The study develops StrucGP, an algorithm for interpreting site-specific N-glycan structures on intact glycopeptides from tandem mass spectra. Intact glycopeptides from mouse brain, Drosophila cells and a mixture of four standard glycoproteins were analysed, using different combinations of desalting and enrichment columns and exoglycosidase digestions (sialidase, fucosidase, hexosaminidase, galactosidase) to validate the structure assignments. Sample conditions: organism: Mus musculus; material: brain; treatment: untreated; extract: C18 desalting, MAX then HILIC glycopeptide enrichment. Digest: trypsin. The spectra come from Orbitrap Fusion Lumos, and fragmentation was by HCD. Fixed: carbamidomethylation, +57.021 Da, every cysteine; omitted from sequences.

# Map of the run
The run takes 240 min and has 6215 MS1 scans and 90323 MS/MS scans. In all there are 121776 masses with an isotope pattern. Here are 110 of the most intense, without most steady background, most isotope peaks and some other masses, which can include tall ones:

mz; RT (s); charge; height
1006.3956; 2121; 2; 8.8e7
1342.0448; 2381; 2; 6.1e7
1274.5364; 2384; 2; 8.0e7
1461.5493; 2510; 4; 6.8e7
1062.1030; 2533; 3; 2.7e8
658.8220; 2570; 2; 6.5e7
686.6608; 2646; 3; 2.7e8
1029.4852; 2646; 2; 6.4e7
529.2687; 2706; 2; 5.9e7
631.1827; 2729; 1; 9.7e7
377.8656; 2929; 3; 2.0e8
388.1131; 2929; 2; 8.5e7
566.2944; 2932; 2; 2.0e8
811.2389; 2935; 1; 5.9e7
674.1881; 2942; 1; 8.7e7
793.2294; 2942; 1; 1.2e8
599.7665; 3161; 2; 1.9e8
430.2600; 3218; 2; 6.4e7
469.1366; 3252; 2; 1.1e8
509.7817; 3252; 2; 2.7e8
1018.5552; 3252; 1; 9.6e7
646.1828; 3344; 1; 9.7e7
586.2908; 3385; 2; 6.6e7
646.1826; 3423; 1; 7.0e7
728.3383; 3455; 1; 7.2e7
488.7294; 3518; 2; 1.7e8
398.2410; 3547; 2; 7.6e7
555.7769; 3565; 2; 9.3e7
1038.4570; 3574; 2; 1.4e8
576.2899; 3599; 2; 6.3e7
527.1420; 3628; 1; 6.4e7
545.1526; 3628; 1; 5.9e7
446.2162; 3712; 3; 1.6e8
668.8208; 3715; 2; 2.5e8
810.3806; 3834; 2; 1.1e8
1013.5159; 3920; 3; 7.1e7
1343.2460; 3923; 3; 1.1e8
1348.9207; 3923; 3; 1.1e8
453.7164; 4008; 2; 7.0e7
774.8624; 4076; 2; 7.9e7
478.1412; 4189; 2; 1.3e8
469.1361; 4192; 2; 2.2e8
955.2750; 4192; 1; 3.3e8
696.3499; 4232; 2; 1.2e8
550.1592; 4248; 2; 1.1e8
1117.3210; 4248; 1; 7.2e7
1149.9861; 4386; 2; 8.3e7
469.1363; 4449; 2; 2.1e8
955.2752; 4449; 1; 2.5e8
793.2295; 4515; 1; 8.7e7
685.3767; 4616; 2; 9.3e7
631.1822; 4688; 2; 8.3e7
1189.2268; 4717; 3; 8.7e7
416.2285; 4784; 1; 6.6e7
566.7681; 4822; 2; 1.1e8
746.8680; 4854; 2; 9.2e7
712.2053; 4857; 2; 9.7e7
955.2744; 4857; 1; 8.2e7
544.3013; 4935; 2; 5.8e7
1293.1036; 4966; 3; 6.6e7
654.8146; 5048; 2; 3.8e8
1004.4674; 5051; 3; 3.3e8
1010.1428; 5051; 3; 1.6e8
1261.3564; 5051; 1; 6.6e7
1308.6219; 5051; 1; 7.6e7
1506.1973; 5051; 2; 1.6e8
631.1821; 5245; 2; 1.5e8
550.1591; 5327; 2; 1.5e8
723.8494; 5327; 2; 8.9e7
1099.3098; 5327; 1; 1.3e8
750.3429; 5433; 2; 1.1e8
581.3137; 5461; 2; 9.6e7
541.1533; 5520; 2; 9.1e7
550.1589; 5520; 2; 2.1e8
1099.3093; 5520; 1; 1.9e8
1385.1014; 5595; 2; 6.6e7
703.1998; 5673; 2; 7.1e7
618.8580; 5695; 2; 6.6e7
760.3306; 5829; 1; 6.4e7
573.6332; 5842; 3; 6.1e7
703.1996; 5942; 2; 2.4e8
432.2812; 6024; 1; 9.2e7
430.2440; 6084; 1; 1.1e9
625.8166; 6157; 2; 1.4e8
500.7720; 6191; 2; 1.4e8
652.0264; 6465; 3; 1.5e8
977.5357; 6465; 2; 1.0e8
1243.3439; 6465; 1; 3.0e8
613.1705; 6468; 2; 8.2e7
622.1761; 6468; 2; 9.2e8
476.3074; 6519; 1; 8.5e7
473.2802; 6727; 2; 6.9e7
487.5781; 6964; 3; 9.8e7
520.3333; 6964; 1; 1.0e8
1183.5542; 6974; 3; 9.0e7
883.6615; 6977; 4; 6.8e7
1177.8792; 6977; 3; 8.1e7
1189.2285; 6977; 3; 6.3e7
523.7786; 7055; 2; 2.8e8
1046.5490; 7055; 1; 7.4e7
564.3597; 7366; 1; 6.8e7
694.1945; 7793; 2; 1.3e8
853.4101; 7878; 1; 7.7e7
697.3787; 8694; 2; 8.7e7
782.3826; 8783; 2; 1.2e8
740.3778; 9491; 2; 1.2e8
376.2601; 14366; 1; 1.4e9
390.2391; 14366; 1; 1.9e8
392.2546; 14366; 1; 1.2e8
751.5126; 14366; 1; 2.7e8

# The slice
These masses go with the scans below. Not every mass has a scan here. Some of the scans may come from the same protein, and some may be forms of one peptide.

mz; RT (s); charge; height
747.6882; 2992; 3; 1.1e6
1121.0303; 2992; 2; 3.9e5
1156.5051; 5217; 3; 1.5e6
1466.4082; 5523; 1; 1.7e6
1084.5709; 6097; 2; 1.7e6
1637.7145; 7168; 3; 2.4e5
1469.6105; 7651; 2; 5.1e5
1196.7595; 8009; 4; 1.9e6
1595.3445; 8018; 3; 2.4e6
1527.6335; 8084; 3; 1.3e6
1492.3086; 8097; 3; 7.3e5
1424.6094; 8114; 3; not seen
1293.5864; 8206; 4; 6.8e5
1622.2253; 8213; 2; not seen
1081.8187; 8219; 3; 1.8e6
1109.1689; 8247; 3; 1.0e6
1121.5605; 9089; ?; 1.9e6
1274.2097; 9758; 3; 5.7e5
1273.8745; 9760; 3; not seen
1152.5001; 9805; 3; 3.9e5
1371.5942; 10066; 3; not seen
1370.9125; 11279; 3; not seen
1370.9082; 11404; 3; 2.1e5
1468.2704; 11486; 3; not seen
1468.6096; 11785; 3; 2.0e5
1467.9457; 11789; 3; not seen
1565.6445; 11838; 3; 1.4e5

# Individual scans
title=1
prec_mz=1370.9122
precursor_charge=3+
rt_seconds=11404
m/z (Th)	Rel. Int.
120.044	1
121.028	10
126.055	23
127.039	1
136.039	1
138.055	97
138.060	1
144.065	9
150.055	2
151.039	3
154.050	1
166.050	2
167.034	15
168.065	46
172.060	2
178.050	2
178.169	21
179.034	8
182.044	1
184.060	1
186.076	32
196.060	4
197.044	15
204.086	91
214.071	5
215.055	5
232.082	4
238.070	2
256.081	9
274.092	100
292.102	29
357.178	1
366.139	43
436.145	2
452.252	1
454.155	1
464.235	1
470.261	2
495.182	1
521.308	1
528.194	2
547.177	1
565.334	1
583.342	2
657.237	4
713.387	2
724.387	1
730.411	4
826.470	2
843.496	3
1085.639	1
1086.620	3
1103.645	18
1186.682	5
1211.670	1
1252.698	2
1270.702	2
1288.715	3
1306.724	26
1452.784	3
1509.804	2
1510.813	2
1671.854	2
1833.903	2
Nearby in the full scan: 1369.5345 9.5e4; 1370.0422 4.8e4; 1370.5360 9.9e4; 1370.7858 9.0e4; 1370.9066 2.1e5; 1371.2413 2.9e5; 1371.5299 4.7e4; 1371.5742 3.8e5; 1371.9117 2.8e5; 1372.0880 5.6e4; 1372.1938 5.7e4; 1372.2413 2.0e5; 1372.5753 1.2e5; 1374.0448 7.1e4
Peptide: ELNILFLN[Glycan:HexNAc5Hex6Fuc1NeuAc3]K, probability 90%
From: Cell adhesion molecule 2 (Cadm2, Q8BLQ9)
Fragment ions: 274.09 ox NeuAc-H2O | 138.06 ox HexNAc fragment | 204.09 ox HexNAc | 168.07 ox HexNAc-2H2O | 366.14 ox HexHexNAc | 186.08 ox HexNAc-H2O | 292.10 ox NeuAc | 1306.72 Y1 | 1103.65 Y0 | 144.07 ox HexNAc fragment | 730.41 b6 | 657.24 ox HexHexNAcNeuAc | 1452.78 Y1+Fuc | 843.50 b7 | 1833.90 Y4 | 528.19 ox Hex2HexNAc | 470.26 b4 | 1510.81 Y2 isotope | 583.34 b5 | 713.39 b6-NH3 | 1509.80 Y2 | 1671.85 Y3 | 826.47 b7-NH3 | 565.33 b5-H2O | 357.18 b3 | 521.31 y4 | 452.25 b4-H2O

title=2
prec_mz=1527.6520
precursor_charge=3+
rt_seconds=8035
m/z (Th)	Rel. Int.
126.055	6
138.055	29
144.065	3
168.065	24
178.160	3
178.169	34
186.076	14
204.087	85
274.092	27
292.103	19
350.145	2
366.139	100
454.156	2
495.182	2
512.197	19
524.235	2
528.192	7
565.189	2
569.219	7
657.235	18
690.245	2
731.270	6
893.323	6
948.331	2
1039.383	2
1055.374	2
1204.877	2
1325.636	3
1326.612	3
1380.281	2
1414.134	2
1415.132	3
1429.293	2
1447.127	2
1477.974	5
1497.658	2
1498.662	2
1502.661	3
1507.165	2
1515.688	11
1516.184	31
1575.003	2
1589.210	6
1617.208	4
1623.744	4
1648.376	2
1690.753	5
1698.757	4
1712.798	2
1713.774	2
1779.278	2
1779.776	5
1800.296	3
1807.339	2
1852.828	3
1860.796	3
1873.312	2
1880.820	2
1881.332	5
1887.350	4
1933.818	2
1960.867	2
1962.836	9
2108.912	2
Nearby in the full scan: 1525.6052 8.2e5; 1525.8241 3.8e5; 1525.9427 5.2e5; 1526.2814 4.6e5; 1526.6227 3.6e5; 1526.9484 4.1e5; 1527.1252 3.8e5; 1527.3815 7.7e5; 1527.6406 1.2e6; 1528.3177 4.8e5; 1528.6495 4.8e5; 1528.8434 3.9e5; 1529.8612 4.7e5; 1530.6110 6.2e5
Peptide: unassigned

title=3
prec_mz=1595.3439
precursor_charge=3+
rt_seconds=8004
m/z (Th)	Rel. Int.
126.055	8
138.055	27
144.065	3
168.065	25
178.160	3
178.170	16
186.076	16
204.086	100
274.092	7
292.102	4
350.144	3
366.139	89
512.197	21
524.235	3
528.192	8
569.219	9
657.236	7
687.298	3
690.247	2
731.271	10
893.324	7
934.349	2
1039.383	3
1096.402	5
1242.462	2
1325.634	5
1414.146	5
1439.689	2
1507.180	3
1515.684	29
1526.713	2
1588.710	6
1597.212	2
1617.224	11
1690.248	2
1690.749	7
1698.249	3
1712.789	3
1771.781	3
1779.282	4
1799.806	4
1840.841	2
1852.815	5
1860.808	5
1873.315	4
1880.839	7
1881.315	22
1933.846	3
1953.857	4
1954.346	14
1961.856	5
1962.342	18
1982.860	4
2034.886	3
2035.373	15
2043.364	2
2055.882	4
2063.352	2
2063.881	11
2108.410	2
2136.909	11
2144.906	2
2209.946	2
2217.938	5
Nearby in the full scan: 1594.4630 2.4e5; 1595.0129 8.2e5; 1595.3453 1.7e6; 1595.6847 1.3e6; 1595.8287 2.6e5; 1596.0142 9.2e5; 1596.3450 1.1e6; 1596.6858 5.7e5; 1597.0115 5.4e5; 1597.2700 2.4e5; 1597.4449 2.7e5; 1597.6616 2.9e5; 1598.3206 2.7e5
Peptide: VDQNDNTSLQWSNPAQQTLYFDDK carrying about 1956 Da of N-glycan of unsettled composition, taking the precursor as the M+1 isotope peak, probability 90%
From: Cell adhesion molecule 2 (Cadm2, Q8BLQ9)
Fragment ions: 204.09 ox HexNAc | 366.14 ox HexHexNAc | 1515.68 Y1++ | 138.06 ox HexNAc fragment | 168.07 ox HexNAc-2H2O | 512.20 ox HexHexNAcFuc | 186.08 ox HexNAc-H2O | 1617.22 Y2++ | 528.19 ox Hex2HexNAc | 1690.75 Y2+Fuc++ isotope | 1588.71 Y1+Fuc++ | 1325.63 y11 | 1414.15 Y0++ | 1779.28 Y4++ | 1712.79 y14 | 1698.25 Y3++ | 144.07 ox HexNAc fragment | 687.30 y5 | 524.24 y4 | 1526.71 y13 | 1690.25 Y2+Fuc++ | 1439.69 y12 | 1840.84 y15

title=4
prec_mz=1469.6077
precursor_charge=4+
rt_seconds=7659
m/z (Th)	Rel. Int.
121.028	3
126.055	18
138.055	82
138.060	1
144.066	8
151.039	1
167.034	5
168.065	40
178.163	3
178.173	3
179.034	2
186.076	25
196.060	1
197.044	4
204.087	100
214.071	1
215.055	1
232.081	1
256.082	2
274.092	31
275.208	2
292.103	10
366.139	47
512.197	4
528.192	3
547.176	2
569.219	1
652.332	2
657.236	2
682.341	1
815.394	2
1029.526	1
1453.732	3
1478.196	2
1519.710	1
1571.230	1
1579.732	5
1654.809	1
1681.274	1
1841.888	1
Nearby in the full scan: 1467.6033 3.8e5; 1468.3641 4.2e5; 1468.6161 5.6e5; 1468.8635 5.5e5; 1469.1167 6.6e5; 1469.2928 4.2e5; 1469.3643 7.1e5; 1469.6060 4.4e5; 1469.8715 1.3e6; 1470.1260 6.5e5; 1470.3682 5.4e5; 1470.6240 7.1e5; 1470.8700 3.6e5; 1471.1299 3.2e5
Peptide: VDQNDN[Glycan:HexNAc6Hex6Fuc1NeuAc2]TSLQWSNPAQQTLYFDDKK with an M+1 precursor, probability 90%
From: Cell adhesion molecule 2 (Cadm2, Q8BLQ9)
Fragment ions: 204.09 ox HexNAc | 138.06 ox HexNAc fragment | 366.14 ox HexHexNAc | 168.07 ox HexNAc-2H2O | 274.09 ox NeuAc-H2O | 186.08 ox HexNAc-H2O | 292.10 ox NeuAc | 144.07 ox HexNAc fragment | 1579.73 Y1++ | 512.20 ox HexHexNAcFuc | 1453.73 y12 | 528.19 ox Hex2HexNAc | 1478.20 Y0++ | 657.24 ox HexHexNAcNeuAc | 815.39 y6 | 275.21 y2 | 652.33 y5 | 1654.81 y14 | 1029.53 y8 | 1681.27 Y2++

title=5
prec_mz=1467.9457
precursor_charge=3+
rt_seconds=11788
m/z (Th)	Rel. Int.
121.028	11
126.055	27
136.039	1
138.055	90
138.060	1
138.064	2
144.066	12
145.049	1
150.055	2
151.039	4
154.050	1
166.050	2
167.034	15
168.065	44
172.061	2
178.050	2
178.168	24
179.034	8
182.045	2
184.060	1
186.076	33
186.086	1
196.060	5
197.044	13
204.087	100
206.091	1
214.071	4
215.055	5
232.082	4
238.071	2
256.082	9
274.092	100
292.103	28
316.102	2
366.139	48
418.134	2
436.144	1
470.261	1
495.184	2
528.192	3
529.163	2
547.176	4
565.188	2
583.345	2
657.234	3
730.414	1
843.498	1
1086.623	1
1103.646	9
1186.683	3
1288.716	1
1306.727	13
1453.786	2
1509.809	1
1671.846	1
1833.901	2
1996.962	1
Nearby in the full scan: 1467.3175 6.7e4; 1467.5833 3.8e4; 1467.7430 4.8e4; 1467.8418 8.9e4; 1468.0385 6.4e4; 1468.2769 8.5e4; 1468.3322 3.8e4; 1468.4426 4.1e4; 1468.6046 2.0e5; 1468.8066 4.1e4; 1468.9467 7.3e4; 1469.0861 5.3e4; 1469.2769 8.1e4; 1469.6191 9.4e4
Peptide: ELNILFLNK with an N-glycan of about 3298 Da, composition not settled, probability 90%
From: Cell adhesion molecule 2 (Cadm2, Q8BLQ9)
Fragment ions: 204.09 ox HexNAc | 274.09 ox NeuAc-H2O | 138.06 ox HexNAc fragment | 366.14 ox HexHexNAc | 168.07 ox HexNAc-2H2O | 186.08 ox HexNAc-H2O | 292.10 ox NeuAc | 1306.73 Y1 | 144.07 ox HexNAc fragment | 1103.65 Y0 | 657.23 ox HexHexNAcNeuAc | 528.19 ox Hex2HexNAc | 1833.90 Y4 | 583.35 b5 | 1671.85 Y3 | 730.41 b6 | 470.26 b4 | 843.50 b7 | 1509.81 Y2

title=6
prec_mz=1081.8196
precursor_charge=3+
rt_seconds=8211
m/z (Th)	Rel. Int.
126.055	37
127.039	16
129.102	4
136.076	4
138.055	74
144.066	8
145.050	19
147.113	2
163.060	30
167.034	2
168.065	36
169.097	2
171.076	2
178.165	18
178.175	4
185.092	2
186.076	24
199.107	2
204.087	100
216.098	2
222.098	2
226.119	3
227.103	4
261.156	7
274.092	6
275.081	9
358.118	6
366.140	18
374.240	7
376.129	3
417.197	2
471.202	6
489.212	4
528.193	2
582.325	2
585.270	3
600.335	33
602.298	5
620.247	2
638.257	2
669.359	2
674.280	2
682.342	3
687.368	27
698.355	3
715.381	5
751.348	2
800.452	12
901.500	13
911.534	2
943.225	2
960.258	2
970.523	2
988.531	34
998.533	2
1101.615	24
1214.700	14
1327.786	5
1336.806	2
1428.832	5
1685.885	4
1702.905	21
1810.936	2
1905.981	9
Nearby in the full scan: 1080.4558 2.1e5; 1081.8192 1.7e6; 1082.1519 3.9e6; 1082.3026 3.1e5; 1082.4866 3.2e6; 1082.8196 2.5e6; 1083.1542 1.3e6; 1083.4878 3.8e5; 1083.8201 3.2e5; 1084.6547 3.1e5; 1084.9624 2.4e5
Peptide: NCTLLLSTLSPELGGK carrying about 1541 Da of N-glycan of unsettled composition, probability 90%
From: Myelin-associated glycoprotein (Mag, P20917)
Fragment ions: 204.09 ox HexNAc | 138.06 ox HexNAc fragment | 168.07 ox HexNAc-2H2O | 988.53 y10 | 600.34 y6 | 687.37 y7 | 186.08 ox HexNAc-H2O | 1101.62 y11 | 1702.91 Y0 | 366.14 ox HexHexNAc | 1214.70 y12 | 901.50 y9 | 800.45 y8 | 1905.98 Y1 | 275.08 b2 | 144.07 ox HexNAc fragment | 261.16 y3 | 374.24 y4 | 358.12 b3-H2O | 471.20 b4-H2O | 602.30 b5 | 1428.83 y14 | 1327.79 y13 | 715.38 b6 | 489.21 b4 | 227.10 internal-PE | 129.10 y1-H2O | 698.36 b6-NH3 | 376.13 b3 | 585.27 b5-NH3 | 528.19 ox Hex2HexNAc | 970.52 y10-H2O | 998.53 b9-H2O | 185.09 internal-SP | 582.33 y6-H2O | 147.11 y1 | 199.11 internal-PE-CO | 669.36 y7-H2O

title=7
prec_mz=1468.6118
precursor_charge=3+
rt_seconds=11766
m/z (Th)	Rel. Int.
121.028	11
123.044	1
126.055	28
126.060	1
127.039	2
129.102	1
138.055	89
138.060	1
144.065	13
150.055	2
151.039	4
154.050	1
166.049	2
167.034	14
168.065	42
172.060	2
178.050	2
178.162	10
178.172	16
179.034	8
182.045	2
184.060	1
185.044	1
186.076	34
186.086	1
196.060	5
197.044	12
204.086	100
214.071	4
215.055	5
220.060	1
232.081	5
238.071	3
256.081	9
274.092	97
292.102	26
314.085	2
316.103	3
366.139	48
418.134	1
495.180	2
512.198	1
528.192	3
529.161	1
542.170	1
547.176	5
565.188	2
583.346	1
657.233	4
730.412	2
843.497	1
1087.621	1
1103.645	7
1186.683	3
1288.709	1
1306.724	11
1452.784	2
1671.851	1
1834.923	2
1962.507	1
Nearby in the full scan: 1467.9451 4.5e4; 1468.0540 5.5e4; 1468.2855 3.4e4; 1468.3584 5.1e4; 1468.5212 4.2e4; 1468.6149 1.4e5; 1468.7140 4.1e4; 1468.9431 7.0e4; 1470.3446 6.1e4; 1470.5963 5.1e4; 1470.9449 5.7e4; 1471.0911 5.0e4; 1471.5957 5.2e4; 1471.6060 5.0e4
Peptide: ELNILFLN[Glycan:HexNAc5Hex6Fuc1NeuAc4]K with an M+2 precursor, probability 90%
From: Cell adhesion molecule 2 (Cadm2, Q8BLQ9)
Fragment ions: 204.09 ox HexNAc | 274.09 ox NeuAc-H2O | 138.06 ox HexNAc fragment | 366.14 ox HexHexNAc | 168.07 ox HexNAc-2H2O | 186.08 ox HexNAc-H2O | 292.10 ox NeuAc | 144.07 ox HexNAc fragment | 1306.72 Y1 | 1103.65 Y0 | 657.23 ox HexHexNAcNeuAc | 528.19 ox Hex2HexNAc | 1452.78 Y1+Fuc | 730.41 b6 | 512.20 ox HexHexNAcFuc | 129.10 y1-H2O | 1671.85 Y3 | 583.35 b5 | 843.50 b7

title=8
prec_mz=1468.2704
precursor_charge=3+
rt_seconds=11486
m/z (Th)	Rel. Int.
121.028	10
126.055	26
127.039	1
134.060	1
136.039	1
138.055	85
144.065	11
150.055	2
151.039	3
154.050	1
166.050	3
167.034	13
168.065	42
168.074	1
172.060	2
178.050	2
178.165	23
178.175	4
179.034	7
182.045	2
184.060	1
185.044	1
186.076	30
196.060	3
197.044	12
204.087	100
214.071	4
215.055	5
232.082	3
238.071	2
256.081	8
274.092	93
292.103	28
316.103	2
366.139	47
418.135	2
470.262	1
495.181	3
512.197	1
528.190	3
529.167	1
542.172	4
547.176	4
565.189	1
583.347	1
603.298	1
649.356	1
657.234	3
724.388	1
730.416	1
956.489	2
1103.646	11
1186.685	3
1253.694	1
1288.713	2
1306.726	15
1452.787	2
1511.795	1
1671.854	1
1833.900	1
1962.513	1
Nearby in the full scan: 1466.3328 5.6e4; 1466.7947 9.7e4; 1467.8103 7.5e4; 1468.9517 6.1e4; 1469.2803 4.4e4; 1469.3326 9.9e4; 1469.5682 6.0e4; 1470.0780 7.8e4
Peptide: ELNILFLN[Glycan:HexNAc5Hex6Fuc1NeuAc4]K with an M+1 precursor, probability 90%
From: Cell adhesion molecule 2 (Cadm2, Q8BLQ9)
Fragment ions: 204.09 ox HexNAc | 274.09 ox NeuAc-H2O | 138.06 ox HexNAc fragment | 366.14 ox HexHexNAc | 168.07 ox HexNAc-2H2O | 186.08 ox HexNAc-H2O | 292.10 ox NeuAc | 1306.73 Y1 | 1103.65 Y0 | 144.07 ox HexNAc fragment | 657.23 ox HexHexNAcNeuAc | 528.19 ox Hex2HexNAc | 1452.79 Y1+Fuc | 730.42 b6 | 1833.90 Y4 | 470.26 b4 | 583.35 b5 | 512.20 ox HexHexNAcFuc | 1671.85 Y3

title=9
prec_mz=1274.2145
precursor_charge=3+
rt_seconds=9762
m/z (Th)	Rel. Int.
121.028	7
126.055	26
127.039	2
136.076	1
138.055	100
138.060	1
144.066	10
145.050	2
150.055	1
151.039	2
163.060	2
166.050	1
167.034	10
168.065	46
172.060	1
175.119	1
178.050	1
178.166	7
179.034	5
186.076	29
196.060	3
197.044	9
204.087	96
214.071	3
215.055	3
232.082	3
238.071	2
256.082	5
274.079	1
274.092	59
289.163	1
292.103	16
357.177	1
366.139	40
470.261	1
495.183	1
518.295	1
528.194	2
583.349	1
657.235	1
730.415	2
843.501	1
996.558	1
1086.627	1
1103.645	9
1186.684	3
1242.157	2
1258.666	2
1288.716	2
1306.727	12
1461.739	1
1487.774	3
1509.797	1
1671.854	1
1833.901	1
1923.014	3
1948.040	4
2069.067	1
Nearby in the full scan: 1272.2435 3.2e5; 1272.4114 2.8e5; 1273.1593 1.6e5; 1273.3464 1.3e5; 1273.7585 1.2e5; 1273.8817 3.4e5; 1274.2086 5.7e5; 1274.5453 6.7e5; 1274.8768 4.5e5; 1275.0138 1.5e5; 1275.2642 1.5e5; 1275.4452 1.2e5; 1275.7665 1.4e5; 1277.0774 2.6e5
Peptide: ELNILFLNK plus an N-glycan near 2717 Da; its composition is open, probability 90%
From: Cell adhesion molecule 2 (Cadm2, Q8BLQ9)
Fragment ions: 138.06 ox HexNAc fragment | 204.09 ox HexNAc | 274.09 ox NeuAc-H2O | 168.07 ox HexNAc-2H2O | 366.14 ox HexHexNAc | 186.08 ox HexNAc-H2O | 292.10 ox NeuAc | 1306.73 Y1 | 144.07 ox HexNAc fragment | 1103.65 Y0 | 528.19 ox Hex2HexNAc | 730.42 b6 | 1833.90 Y4 | 583.35 b5 | 657.24 ox HexHexNAcNeuAc | 470.26 b4 | 843.50 b7 | 1671.85 Y3 | 357.18 b3 | 1509.80 Y2

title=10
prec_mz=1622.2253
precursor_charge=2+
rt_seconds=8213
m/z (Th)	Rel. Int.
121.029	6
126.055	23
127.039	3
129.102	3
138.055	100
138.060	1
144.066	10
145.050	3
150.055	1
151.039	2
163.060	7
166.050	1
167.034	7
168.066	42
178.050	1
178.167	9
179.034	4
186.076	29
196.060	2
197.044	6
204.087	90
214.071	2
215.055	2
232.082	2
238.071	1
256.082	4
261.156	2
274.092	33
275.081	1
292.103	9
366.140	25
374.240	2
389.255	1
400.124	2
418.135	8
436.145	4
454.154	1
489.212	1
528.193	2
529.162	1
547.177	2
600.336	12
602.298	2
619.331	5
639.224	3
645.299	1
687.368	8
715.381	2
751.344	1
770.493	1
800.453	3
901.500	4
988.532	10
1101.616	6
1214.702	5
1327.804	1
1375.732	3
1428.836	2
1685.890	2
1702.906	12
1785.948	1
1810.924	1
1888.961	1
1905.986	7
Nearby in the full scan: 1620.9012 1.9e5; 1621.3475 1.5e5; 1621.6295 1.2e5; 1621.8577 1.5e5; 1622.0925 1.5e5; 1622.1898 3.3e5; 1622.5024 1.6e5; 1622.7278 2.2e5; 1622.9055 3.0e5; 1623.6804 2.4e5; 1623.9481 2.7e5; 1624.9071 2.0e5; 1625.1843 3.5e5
Peptide: NCTLLLSTLSPELGGK, glycosylated (about 1541 Da of glycan, composition uncertain), probability 90%
From: Myelin-associated glycoprotein (Mag, P20917)
Fragment ions: 138.06 ox HexNAc fragment | 204.09 ox HexNAc | 168.07 ox HexNAc-2H2O | 186.08 ox HexNAc-H2O | 366.14 ox HexHexNAc | 600.34 y6 | 1702.91 Y0 | 988.53 y10 | 144.07 ox HexNAc fragment | 687.37 y7 | 1905.99 Y1 | 1101.62 y11 | 1214.70 y12 | 901.50 y9 | 800.45 y8 | 129.10 y1-H2O | 374.24 y4 | 261.16 y3 | 602.30 b5 | 715.38 b6 | 528.19 ox Hex2HexNAc | 1428.84 y14 | 489.21 b4 | 275.08 b2

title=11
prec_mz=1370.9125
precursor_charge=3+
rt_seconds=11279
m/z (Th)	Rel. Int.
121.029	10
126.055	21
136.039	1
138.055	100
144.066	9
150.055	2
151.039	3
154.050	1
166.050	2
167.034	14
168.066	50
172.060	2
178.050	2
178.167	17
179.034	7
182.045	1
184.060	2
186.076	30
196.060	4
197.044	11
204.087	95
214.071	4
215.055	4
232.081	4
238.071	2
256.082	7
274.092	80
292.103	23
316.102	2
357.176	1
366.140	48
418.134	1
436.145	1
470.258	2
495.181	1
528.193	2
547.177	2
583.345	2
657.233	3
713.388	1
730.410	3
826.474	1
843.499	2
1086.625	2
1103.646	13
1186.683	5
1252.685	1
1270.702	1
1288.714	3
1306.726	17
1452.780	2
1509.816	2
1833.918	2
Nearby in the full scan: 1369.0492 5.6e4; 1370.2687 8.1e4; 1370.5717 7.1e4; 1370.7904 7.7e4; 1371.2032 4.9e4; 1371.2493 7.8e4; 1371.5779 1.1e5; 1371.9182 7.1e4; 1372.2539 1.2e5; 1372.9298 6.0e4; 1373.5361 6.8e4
Peptide: ELNILFLN[Glycan:HexNAc5Hex6Fuc1NeuAc3]K, probability 90%
From: Cell adhesion molecule 2 (Cadm2, Q8BLQ9)
Fragment ions: 138.06 ox HexNAc fragment | 204.09 ox HexNAc | 274.09 ox NeuAc-H2O | 168.07 ox HexNAc-2H2O | 366.14 ox HexHexNAc | 186.08 ox HexNAc-H2O | 292.10 ox NeuAc | 1306.73 Y1 | 1103.65 Y0 | 144.07 ox HexNAc fragment | 657.23 ox HexHexNAcNeuAc | 730.41 b6 | 528.19 ox Hex2HexNAc | 1833.92 Y4 | 1452.78 Y1+Fuc | 470.26 b4 | 583.35 b5 | 1509.82 Y2 | 843.50 b7 | 826.47 b7-NH3 | 713.39 b6-NH3 | 357.18 b3

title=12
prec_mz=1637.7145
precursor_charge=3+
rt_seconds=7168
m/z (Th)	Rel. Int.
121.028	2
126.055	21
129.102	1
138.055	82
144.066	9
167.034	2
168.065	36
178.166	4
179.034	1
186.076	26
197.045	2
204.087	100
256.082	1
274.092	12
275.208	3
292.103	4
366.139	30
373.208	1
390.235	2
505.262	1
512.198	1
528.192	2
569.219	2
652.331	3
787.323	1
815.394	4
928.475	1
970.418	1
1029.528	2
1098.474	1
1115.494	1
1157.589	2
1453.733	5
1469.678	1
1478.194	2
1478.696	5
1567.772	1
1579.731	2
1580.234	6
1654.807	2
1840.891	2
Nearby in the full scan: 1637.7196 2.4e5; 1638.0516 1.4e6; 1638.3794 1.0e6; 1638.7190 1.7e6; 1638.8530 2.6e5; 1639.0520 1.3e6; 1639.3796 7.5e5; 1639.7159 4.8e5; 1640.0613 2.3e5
Peptide: VDQNDNTSLQWSNPAQQTLYFDDKK, glycosylated (about 1956 Da of glycan, composition uncertain), probability 90%
From: Cell adhesion molecule 2 (Cadm2, Q8BLQ9)
Fragment ions: 204.09 ox HexNAc | 138.06 ox HexNAc fragment | 168.07 ox HexNAc-2H2O | 366.14 ox HexHexNAc | 186.08 ox HexNAc-H2O | 144.07 ox HexNAc fragment | 1580.23 Y1++ isotope | 1453.73 y12 | 1478.70 Y0++ isotope | 815.39 y6 | 652.33 y5 | 275.21 y2 | 1579.73 Y1++ | 1029.53 y8 | 528.19 ox Hex2HexNAc | 1478.19 Y0++ | 1654.81 y14 | 390.24 y3 | 1840.89 y15 | 1157.59 y9 | 373.21 y3-NH3 | 512.20 ox HexHexNAcFuc | 505.26 y4 | 928.48 y7 | 1567.77 y13 | 129.10 y1-H2O | 1115.49 b10 | 1098.47 b10-NH3 | 787.32 b7 | 970.42 b9-NH3

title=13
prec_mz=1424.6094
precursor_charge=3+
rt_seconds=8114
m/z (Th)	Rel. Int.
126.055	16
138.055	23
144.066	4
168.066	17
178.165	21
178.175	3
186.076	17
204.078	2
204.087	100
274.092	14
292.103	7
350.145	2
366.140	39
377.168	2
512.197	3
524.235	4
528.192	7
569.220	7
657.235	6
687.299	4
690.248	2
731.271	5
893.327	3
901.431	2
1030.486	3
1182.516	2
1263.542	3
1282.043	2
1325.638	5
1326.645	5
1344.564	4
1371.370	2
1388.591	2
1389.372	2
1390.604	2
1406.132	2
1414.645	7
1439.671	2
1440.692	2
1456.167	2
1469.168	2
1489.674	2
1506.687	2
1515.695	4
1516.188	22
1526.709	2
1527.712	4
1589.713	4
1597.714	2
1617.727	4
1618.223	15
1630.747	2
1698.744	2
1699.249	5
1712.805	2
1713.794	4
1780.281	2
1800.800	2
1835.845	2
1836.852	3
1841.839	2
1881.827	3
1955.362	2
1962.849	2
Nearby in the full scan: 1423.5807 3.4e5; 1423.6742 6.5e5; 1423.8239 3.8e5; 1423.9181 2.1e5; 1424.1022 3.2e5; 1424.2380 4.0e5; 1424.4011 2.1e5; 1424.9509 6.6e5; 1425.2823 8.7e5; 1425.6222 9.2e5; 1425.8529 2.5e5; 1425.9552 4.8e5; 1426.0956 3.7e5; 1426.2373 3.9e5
Peptide: no peptide assigned

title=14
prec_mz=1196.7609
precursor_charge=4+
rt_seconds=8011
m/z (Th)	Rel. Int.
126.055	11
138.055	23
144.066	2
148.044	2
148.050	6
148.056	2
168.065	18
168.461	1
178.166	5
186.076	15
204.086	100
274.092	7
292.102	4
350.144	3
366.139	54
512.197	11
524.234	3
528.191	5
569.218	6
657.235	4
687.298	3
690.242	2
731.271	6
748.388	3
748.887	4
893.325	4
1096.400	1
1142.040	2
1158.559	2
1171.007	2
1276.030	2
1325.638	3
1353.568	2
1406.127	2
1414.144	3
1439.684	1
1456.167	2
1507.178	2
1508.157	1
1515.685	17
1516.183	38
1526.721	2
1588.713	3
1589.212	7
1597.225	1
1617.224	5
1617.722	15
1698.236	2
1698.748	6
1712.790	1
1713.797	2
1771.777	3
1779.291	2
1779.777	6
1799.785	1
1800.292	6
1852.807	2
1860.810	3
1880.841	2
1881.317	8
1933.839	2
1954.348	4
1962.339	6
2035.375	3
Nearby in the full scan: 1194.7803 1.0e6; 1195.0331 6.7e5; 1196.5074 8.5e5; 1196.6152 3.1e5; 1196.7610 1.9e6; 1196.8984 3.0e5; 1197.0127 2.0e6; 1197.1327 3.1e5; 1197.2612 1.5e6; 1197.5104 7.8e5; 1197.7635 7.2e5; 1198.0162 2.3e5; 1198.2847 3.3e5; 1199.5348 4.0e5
Peptide: VDQNDNTSLQWSNPAQQTLYFDDK, glycosylated (about 1956 Da of glycan, composition uncertain), taking the precursor as the M+1 isotope peak, probability 90%
From: Cell adhesion molecule 2 (Cadm2, Q8BLQ9)
Fragment ions: 204.09 ox HexNAc | 366.14 ox HexHexNAc | 1516.18 Y1++ isotope | 138.06 ox HexNAc fragment | 168.07 ox HexNAc-2H2O | 1515.69 Y1++ | 1617.72 Y2++ isotope | 186.08 ox HexNAc-H2O | 512.20 ox HexHexNAcFuc | 1589.21 Y1+Fuc++ isotope | 1698.75 Y3++ isotope | 1617.22 Y2++ | 528.19 ox Hex2HexNAc | 1325.64 y11 | 687.30 y5 | 1588.71 Y1+Fuc++ | 524.23 y4 | 1414.14 Y0++ | 144.07 ox HexNAc fragment | 1698.24 Y3++ | 1779.29 Y4++ | 1526.72 y13 | 1713.80 y14 isotope | 1439.68 y12 | 1712.79 y14

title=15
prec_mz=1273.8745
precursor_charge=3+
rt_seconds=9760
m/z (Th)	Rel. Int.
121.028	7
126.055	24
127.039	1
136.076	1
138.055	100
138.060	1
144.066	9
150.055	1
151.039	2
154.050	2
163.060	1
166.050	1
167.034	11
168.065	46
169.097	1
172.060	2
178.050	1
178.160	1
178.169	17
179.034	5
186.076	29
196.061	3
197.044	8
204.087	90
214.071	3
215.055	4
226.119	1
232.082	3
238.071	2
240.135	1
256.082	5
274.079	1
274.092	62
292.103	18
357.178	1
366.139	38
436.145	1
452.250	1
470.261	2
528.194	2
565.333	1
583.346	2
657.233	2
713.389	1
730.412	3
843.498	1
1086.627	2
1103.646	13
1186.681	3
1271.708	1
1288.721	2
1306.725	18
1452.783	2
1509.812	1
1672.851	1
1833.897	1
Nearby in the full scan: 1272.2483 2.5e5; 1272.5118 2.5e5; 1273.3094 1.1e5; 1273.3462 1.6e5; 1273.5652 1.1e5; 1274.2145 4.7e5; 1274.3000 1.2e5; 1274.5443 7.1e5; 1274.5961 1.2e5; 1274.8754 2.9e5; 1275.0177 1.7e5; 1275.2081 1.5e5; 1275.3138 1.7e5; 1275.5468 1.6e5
Peptide: ELNILFLN[Glycan:HexNAc5Hex6Fuc1NeuAc2]K, probability 90%
From: Cell adhesion molecule 2 (Cadm2, Q8BLQ9)
Fragment ions: 138.06 ox HexNAc fragment | 204.09 ox HexNAc | 274.09 ox NeuAc-H2O | 168.07 ox HexNAc-2H2O | 366.14 ox HexHexNAc | 186.08 ox HexNAc-H2O | 292.10 ox NeuAc | 1306.73 Y1 | 1103.65 Y0 | 144.07 ox HexNAc fragment | 730.41 b6 | 657.23 ox HexHexNAcNeuAc | 583.35 b5 | 1452.78 Y1+Fuc | 470.26 b4 | 528.19 ox Hex2HexNAc | 1509.81 Y2 | 843.50 b7 | 357.18 b3 | 452.25 b4-H2O | 713.39 b6-NH3 | 1833.90 Y4 | 565.33 b5-H2O

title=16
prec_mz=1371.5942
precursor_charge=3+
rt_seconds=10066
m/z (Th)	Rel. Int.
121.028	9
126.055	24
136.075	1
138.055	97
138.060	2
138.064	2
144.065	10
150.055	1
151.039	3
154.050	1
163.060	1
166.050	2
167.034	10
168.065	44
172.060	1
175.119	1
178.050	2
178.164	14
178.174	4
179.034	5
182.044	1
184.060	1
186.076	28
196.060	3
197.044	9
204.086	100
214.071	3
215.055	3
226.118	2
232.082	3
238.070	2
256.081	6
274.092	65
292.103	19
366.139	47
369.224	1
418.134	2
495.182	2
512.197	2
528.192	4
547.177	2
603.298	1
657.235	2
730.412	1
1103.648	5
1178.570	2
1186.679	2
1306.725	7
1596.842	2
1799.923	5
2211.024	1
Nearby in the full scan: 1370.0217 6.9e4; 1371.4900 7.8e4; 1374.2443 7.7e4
Peptide: unassigned

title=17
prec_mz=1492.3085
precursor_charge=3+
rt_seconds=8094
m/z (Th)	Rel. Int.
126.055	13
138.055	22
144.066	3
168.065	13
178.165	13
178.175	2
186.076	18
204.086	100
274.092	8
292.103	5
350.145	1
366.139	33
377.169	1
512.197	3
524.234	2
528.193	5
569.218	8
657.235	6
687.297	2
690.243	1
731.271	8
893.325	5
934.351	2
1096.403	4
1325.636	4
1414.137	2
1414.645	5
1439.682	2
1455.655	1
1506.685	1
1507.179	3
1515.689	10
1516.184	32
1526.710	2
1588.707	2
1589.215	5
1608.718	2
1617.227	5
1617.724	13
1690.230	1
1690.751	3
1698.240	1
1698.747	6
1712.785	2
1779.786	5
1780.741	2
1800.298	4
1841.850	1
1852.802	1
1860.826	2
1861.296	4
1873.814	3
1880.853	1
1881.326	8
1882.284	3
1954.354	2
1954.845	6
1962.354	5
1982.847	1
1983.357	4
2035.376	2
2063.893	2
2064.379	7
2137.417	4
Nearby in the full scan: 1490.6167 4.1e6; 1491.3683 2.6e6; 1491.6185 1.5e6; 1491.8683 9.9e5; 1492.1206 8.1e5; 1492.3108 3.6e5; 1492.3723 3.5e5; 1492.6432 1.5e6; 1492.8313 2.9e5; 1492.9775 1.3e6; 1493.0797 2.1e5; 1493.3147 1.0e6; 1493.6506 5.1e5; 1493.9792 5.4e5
Peptide: VDQNDNTSLQWSNPAQQTLYFDDK, glycosylated (about 1648 Da of glycan, composition uncertain), probability 90%
From: Cell adhesion molecule 2 (Cadm2, Q8BLQ9)
Fragment ions: 204.09 ox HexNAc | 366.14 ox HexHexNAc | 1516.18 Y1++ isotope | 138.06 ox HexNAc fragment | 186.08 ox HexNAc-H2O | 1617.72 Y2++ isotope | 168.07 ox HexNAc-2H2O | 1515.69 Y1++ | 1589.22 Y1+Fuc++ isotope | 528.19 ox Hex2HexNAc | 1414.65 Y0++ isotope | 1617.23 Y2++ | 1325.64 y11 | 512.20 ox HexHexNAcFuc | 144.07 ox HexNAc fragment | 524.23 y4 | 687.30 y5 | 1712.79 y14 | 1414.14 Y0++ | 1588.71 Y1+Fuc++ | 1526.71 y13 | 1439.68 y12 | 377.17 y3 | 1698.24 Y3++

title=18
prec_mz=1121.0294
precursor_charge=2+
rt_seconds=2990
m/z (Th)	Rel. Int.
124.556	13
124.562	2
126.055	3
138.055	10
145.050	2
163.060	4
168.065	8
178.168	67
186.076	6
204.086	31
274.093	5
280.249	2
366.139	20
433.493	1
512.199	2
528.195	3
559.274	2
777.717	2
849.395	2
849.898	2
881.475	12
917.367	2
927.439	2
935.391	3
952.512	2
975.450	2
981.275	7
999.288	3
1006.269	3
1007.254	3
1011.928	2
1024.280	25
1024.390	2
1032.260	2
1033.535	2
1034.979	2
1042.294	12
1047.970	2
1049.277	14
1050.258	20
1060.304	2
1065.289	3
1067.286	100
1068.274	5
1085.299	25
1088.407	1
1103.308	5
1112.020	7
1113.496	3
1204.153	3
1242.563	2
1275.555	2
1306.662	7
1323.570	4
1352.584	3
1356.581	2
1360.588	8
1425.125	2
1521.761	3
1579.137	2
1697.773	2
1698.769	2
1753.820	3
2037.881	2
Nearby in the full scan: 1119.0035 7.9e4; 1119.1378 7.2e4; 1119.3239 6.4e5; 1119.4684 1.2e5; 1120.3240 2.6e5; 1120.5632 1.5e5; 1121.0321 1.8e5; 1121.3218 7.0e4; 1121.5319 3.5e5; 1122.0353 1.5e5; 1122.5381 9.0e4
Peptide: ATSGACTASQPQEAPPKPAEDK, probability 90%
From: Putative lipid scramblase CLPTM1 (Clptm1, Q8VBZ3)
Fragment ions: 881.48 y8 | 1360.59 b14 | 1306.66 y12 | 1112.02 parent-H2O++ | 935.39 b10 | 1521.76 y14 | 1047.97 b21++ | 952.51 y9 | 1034.98 y20++ | 927.44 y17++ | 559.27 y5 | 917.37 b10-H2O

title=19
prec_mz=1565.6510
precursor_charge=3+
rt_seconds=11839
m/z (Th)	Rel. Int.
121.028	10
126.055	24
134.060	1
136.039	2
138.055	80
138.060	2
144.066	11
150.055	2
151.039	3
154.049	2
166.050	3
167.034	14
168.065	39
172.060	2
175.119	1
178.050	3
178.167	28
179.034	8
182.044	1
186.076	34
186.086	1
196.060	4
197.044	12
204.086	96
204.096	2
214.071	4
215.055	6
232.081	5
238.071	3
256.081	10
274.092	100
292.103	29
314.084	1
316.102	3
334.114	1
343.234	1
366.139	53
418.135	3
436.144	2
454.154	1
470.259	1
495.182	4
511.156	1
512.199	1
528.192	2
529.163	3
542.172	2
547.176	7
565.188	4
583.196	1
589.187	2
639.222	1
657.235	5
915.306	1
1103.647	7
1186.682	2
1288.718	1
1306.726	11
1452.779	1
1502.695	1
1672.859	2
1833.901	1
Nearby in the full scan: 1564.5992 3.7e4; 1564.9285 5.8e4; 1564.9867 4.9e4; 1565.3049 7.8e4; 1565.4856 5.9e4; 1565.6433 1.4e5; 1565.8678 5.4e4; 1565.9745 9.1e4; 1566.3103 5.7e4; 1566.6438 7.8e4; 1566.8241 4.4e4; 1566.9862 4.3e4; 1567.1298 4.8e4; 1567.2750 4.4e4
Peptide: no reliable match

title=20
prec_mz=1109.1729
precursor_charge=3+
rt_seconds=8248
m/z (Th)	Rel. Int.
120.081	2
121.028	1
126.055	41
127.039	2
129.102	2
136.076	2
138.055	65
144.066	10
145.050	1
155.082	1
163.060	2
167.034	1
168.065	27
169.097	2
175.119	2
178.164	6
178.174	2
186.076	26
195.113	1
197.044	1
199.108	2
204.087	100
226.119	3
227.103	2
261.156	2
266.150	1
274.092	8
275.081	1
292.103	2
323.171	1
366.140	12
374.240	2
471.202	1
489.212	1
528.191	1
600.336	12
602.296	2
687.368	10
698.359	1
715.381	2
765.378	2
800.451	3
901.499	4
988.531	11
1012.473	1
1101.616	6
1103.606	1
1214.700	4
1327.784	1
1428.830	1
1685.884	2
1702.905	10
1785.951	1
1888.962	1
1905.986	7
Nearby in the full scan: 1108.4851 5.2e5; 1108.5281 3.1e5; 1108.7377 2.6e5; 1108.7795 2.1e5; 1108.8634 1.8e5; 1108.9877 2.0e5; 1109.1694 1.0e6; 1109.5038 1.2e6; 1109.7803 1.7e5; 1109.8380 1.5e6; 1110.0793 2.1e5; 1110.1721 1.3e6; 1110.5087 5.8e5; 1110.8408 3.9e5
Peptide: NCTLLLSTLSPELGGK, glycosylated (about 1623 Da of glycan, composition uncertain), probability 90%
From: Myelin-associated glycoprotein (Mag, P20917)
Fragment ions: 204.09 ox HexNAc | 138.06 ox HexNAc fragment | 168.07 ox HexNAc-2H2O | 186.08 ox HexNAc-H2O | 366.14 ox HexHexNAc | 600.34 y6 | 988.53 y10 | 144.07 ox HexNAc fragment | 1702.91 Y0 | 687.37 y7 | 1905.99 Y1 | 1101.62 y11 | 901.50 y9 | 1214.70 y12 | 800.45 y8 | 227.10 internal-PE | 261.16 y3 | 129.10 y1-H2O | 374.24 y4 | 602.30 b5 | 715.38 b6 | 199.11 internal-PE-CO | 471.20 b4-H2O | 1428.83 y14 | 275.08 b2 | 1327.78 y13 | 528.19 ox Hex2HexNAc | 698.36 b6-NH3 | 489.21 b4

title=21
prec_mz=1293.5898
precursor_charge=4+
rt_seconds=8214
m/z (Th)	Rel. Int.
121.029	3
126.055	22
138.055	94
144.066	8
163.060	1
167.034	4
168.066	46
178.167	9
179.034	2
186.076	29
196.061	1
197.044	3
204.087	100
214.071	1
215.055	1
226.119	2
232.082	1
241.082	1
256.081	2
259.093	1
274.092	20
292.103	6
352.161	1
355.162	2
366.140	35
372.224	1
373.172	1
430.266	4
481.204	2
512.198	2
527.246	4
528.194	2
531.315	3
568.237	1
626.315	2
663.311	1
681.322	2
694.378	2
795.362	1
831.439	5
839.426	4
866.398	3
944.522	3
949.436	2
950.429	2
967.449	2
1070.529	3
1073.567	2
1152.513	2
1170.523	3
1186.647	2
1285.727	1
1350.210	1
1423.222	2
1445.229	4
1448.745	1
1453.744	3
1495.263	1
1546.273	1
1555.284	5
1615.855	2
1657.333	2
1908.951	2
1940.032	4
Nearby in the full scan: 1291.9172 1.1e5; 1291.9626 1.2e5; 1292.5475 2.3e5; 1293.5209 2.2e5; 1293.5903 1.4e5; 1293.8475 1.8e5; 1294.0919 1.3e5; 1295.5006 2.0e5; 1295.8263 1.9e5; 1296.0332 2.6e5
Peptide: VDHESLNATPQVAMQVLEIHYTPSVK with an N-glycan of about 2264 Da, composition not settled, taking the precursor as the M+1 isotope peak, probability 90%
From: Cell adhesion molecule 2 (Cadm2, Q8BLQ9)
Fragment ions: 204.09 ox HexNAc | 138.06 ox HexNAc fragment | 168.07 ox HexNAc-2H2O | 366.14 ox HexHexNAc | 186.08 ox HexNAc-H2O | 144.07 ox HexNAc fragment | 1555.28 Y1++ | 831.44 y7 | 430.27 y4 | 1940.03 y17 | 1453.74 Y0++ | 866.40 b8 | 531.32 y5 | 944.52 y8 | 1615.86 y14 | 967.45 b9 | 481.20 b4 | 1186.65 y10 | 694.38 y6 | 681.32 b6 | 1073.57 y9 | 512.20 ox HexHexNAcFuc | 950.43 b9-NH3 | 528.19 ox Hex2HexNAc | 949.44 b9-H2O | 226.12 internal-PQ | 568.24 b5 | 1285.73 y11 | 663.31 b6-H2O | 352.16 b3 | 795.36 b7

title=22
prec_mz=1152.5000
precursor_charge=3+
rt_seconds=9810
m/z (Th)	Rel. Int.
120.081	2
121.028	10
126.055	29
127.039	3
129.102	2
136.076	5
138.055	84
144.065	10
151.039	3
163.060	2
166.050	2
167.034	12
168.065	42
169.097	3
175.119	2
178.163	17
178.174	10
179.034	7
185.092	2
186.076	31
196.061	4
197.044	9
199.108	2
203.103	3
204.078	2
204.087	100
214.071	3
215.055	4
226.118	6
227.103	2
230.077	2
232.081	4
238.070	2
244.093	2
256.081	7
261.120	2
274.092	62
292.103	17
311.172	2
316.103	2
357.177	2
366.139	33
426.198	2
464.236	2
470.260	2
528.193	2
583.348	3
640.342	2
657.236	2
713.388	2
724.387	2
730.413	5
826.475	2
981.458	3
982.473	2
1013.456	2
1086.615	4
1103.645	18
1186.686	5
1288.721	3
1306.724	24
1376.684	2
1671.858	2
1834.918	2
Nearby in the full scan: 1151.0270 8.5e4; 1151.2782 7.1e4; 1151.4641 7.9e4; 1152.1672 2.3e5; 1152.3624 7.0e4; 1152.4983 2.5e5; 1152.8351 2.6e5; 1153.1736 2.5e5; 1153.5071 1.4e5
Peptide: ELNILFLNK plus an N-glycan near 2352 Da; its composition is open, probability 90%
From: Cell adhesion molecule 2 (Cadm2, Q8BLQ9)
Fragment ions: 204.09 ox HexNAc | 138.06 ox HexNAc fragment | 274.09 ox NeuAc-H2O | 168.07 ox HexNAc-2H2O | 366.14 ox HexHexNAc | 186.08 ox HexNAc-H2O | 1306.72 Y1 | 1103.65 Y0 | 292.10 ox NeuAc | 144.07 ox HexNAc fragment | 730.41 b6 | 583.35 b5 | 357.18 b3 | 120.08 F immonium | 657.24 ox HexHexNAcNeuAc | 1671.86 Y3 | 470.26 b4 | 129.10 y1-H2O | 528.19 ox Hex2HexNAc | 713.39 b6-NH3 | 826.48 b7-NH3

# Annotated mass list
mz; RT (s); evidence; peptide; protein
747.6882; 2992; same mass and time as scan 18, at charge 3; ATSGACTASQPQEAPPKPAEDK; Clptm1
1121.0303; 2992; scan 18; ATSGACTASQPQEAPPKPAEDK; Clptm1
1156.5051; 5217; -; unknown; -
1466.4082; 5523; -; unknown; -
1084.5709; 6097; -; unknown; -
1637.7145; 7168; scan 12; VDQNDNTSLQWSNPAQQTLYFDDKK with an N-glycan of about 1956 Da, composition not settled; Cadm2
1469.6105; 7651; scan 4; VDQNDN[Glycan:HexNAc6Hex6Fuc1NeuAc2]TSLQWSNPAQQTLYFDDKK with an M+1 precursor; Cadm2
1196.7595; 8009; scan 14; VDQNDNTSLQWSNPAQQTLYFDDK carrying about 1956 Da of N-glycan of unsettled composition, taking the precursor as the M+1 isotope peak; Cadm2
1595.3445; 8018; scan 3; VDQNDNTSLQWSNPAQQTLYFDDK plus an N-glycan near 1956 Da; its composition is open, taking the precursor as the M+1 isotope peak; Cadm2
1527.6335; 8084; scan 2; unknown; -
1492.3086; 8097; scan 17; VDQNDNTSLQWSNPAQQTLYFDDK plus an N-glycan near 1648 Da; its composition is open; Cadm2
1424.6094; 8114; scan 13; unknown; -
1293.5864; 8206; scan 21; VDHESLNATPQVAMQVLEIHYTPSVK carrying about 2264 Da of N-glycan of unsettled composition, taking the precursor as the M+1 isotope peak; Cadm2
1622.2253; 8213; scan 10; NCTLLLSTLSPELGGK, glycosylated (about 1541 Da of glycan, composition uncertain); Mag
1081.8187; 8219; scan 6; NCTLLLSTLSPELGGK plus an N-glycan near 1541 Da; its composition is open; Mag
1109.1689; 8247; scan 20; NCTLLLSTLSPELGGK carrying about 1623 Da of N-glycan of unsettled composition; Mag
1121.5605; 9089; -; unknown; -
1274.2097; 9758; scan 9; ELNILFLNK carrying about 2717 Da of N-glycan of unsettled composition; Cadm2
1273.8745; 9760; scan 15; ELNILFLN[Glycan:HexNAc5Hex6Fuc1NeuAc2]K; Cadm2
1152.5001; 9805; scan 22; ELNILFLNK with an N-glycan of about 2352 Da, composition not settled; Cadm2
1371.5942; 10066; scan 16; unknown; -
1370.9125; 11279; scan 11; ELNILFLN[Glycan:HexNAc5Hex6Fuc1NeuAc3]K; Cadm2
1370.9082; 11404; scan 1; ELNILFLN[Glycan:HexNAc5Hex6Fuc1NeuAc3]K; Cadm2
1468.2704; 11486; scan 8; ELNILFLN[Glycan:HexNAc5Hex6Fuc1NeuAc4]K with an M+1 precursor; Cadm2
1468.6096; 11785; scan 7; ELNILFLN[Glycan:HexNAc5Hex6Fuc1NeuAc4]K with an M+2 precursor; Cadm2
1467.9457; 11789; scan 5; ELNILFLNK with an N-glycan of about 3298 Da, composition not settled; Cadm2
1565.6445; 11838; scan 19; unknown; -

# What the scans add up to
- Scans 1, 3, 4, 5, 7, 8, 9, 11, 12, 14, 15, 17, 21 and 22: 4 peptides of Cell adhesion molecule 2 (Cadm2, Q8BLQ9). These scans cover residues 46-70, 205-230 and 280-288 of its 435 residues.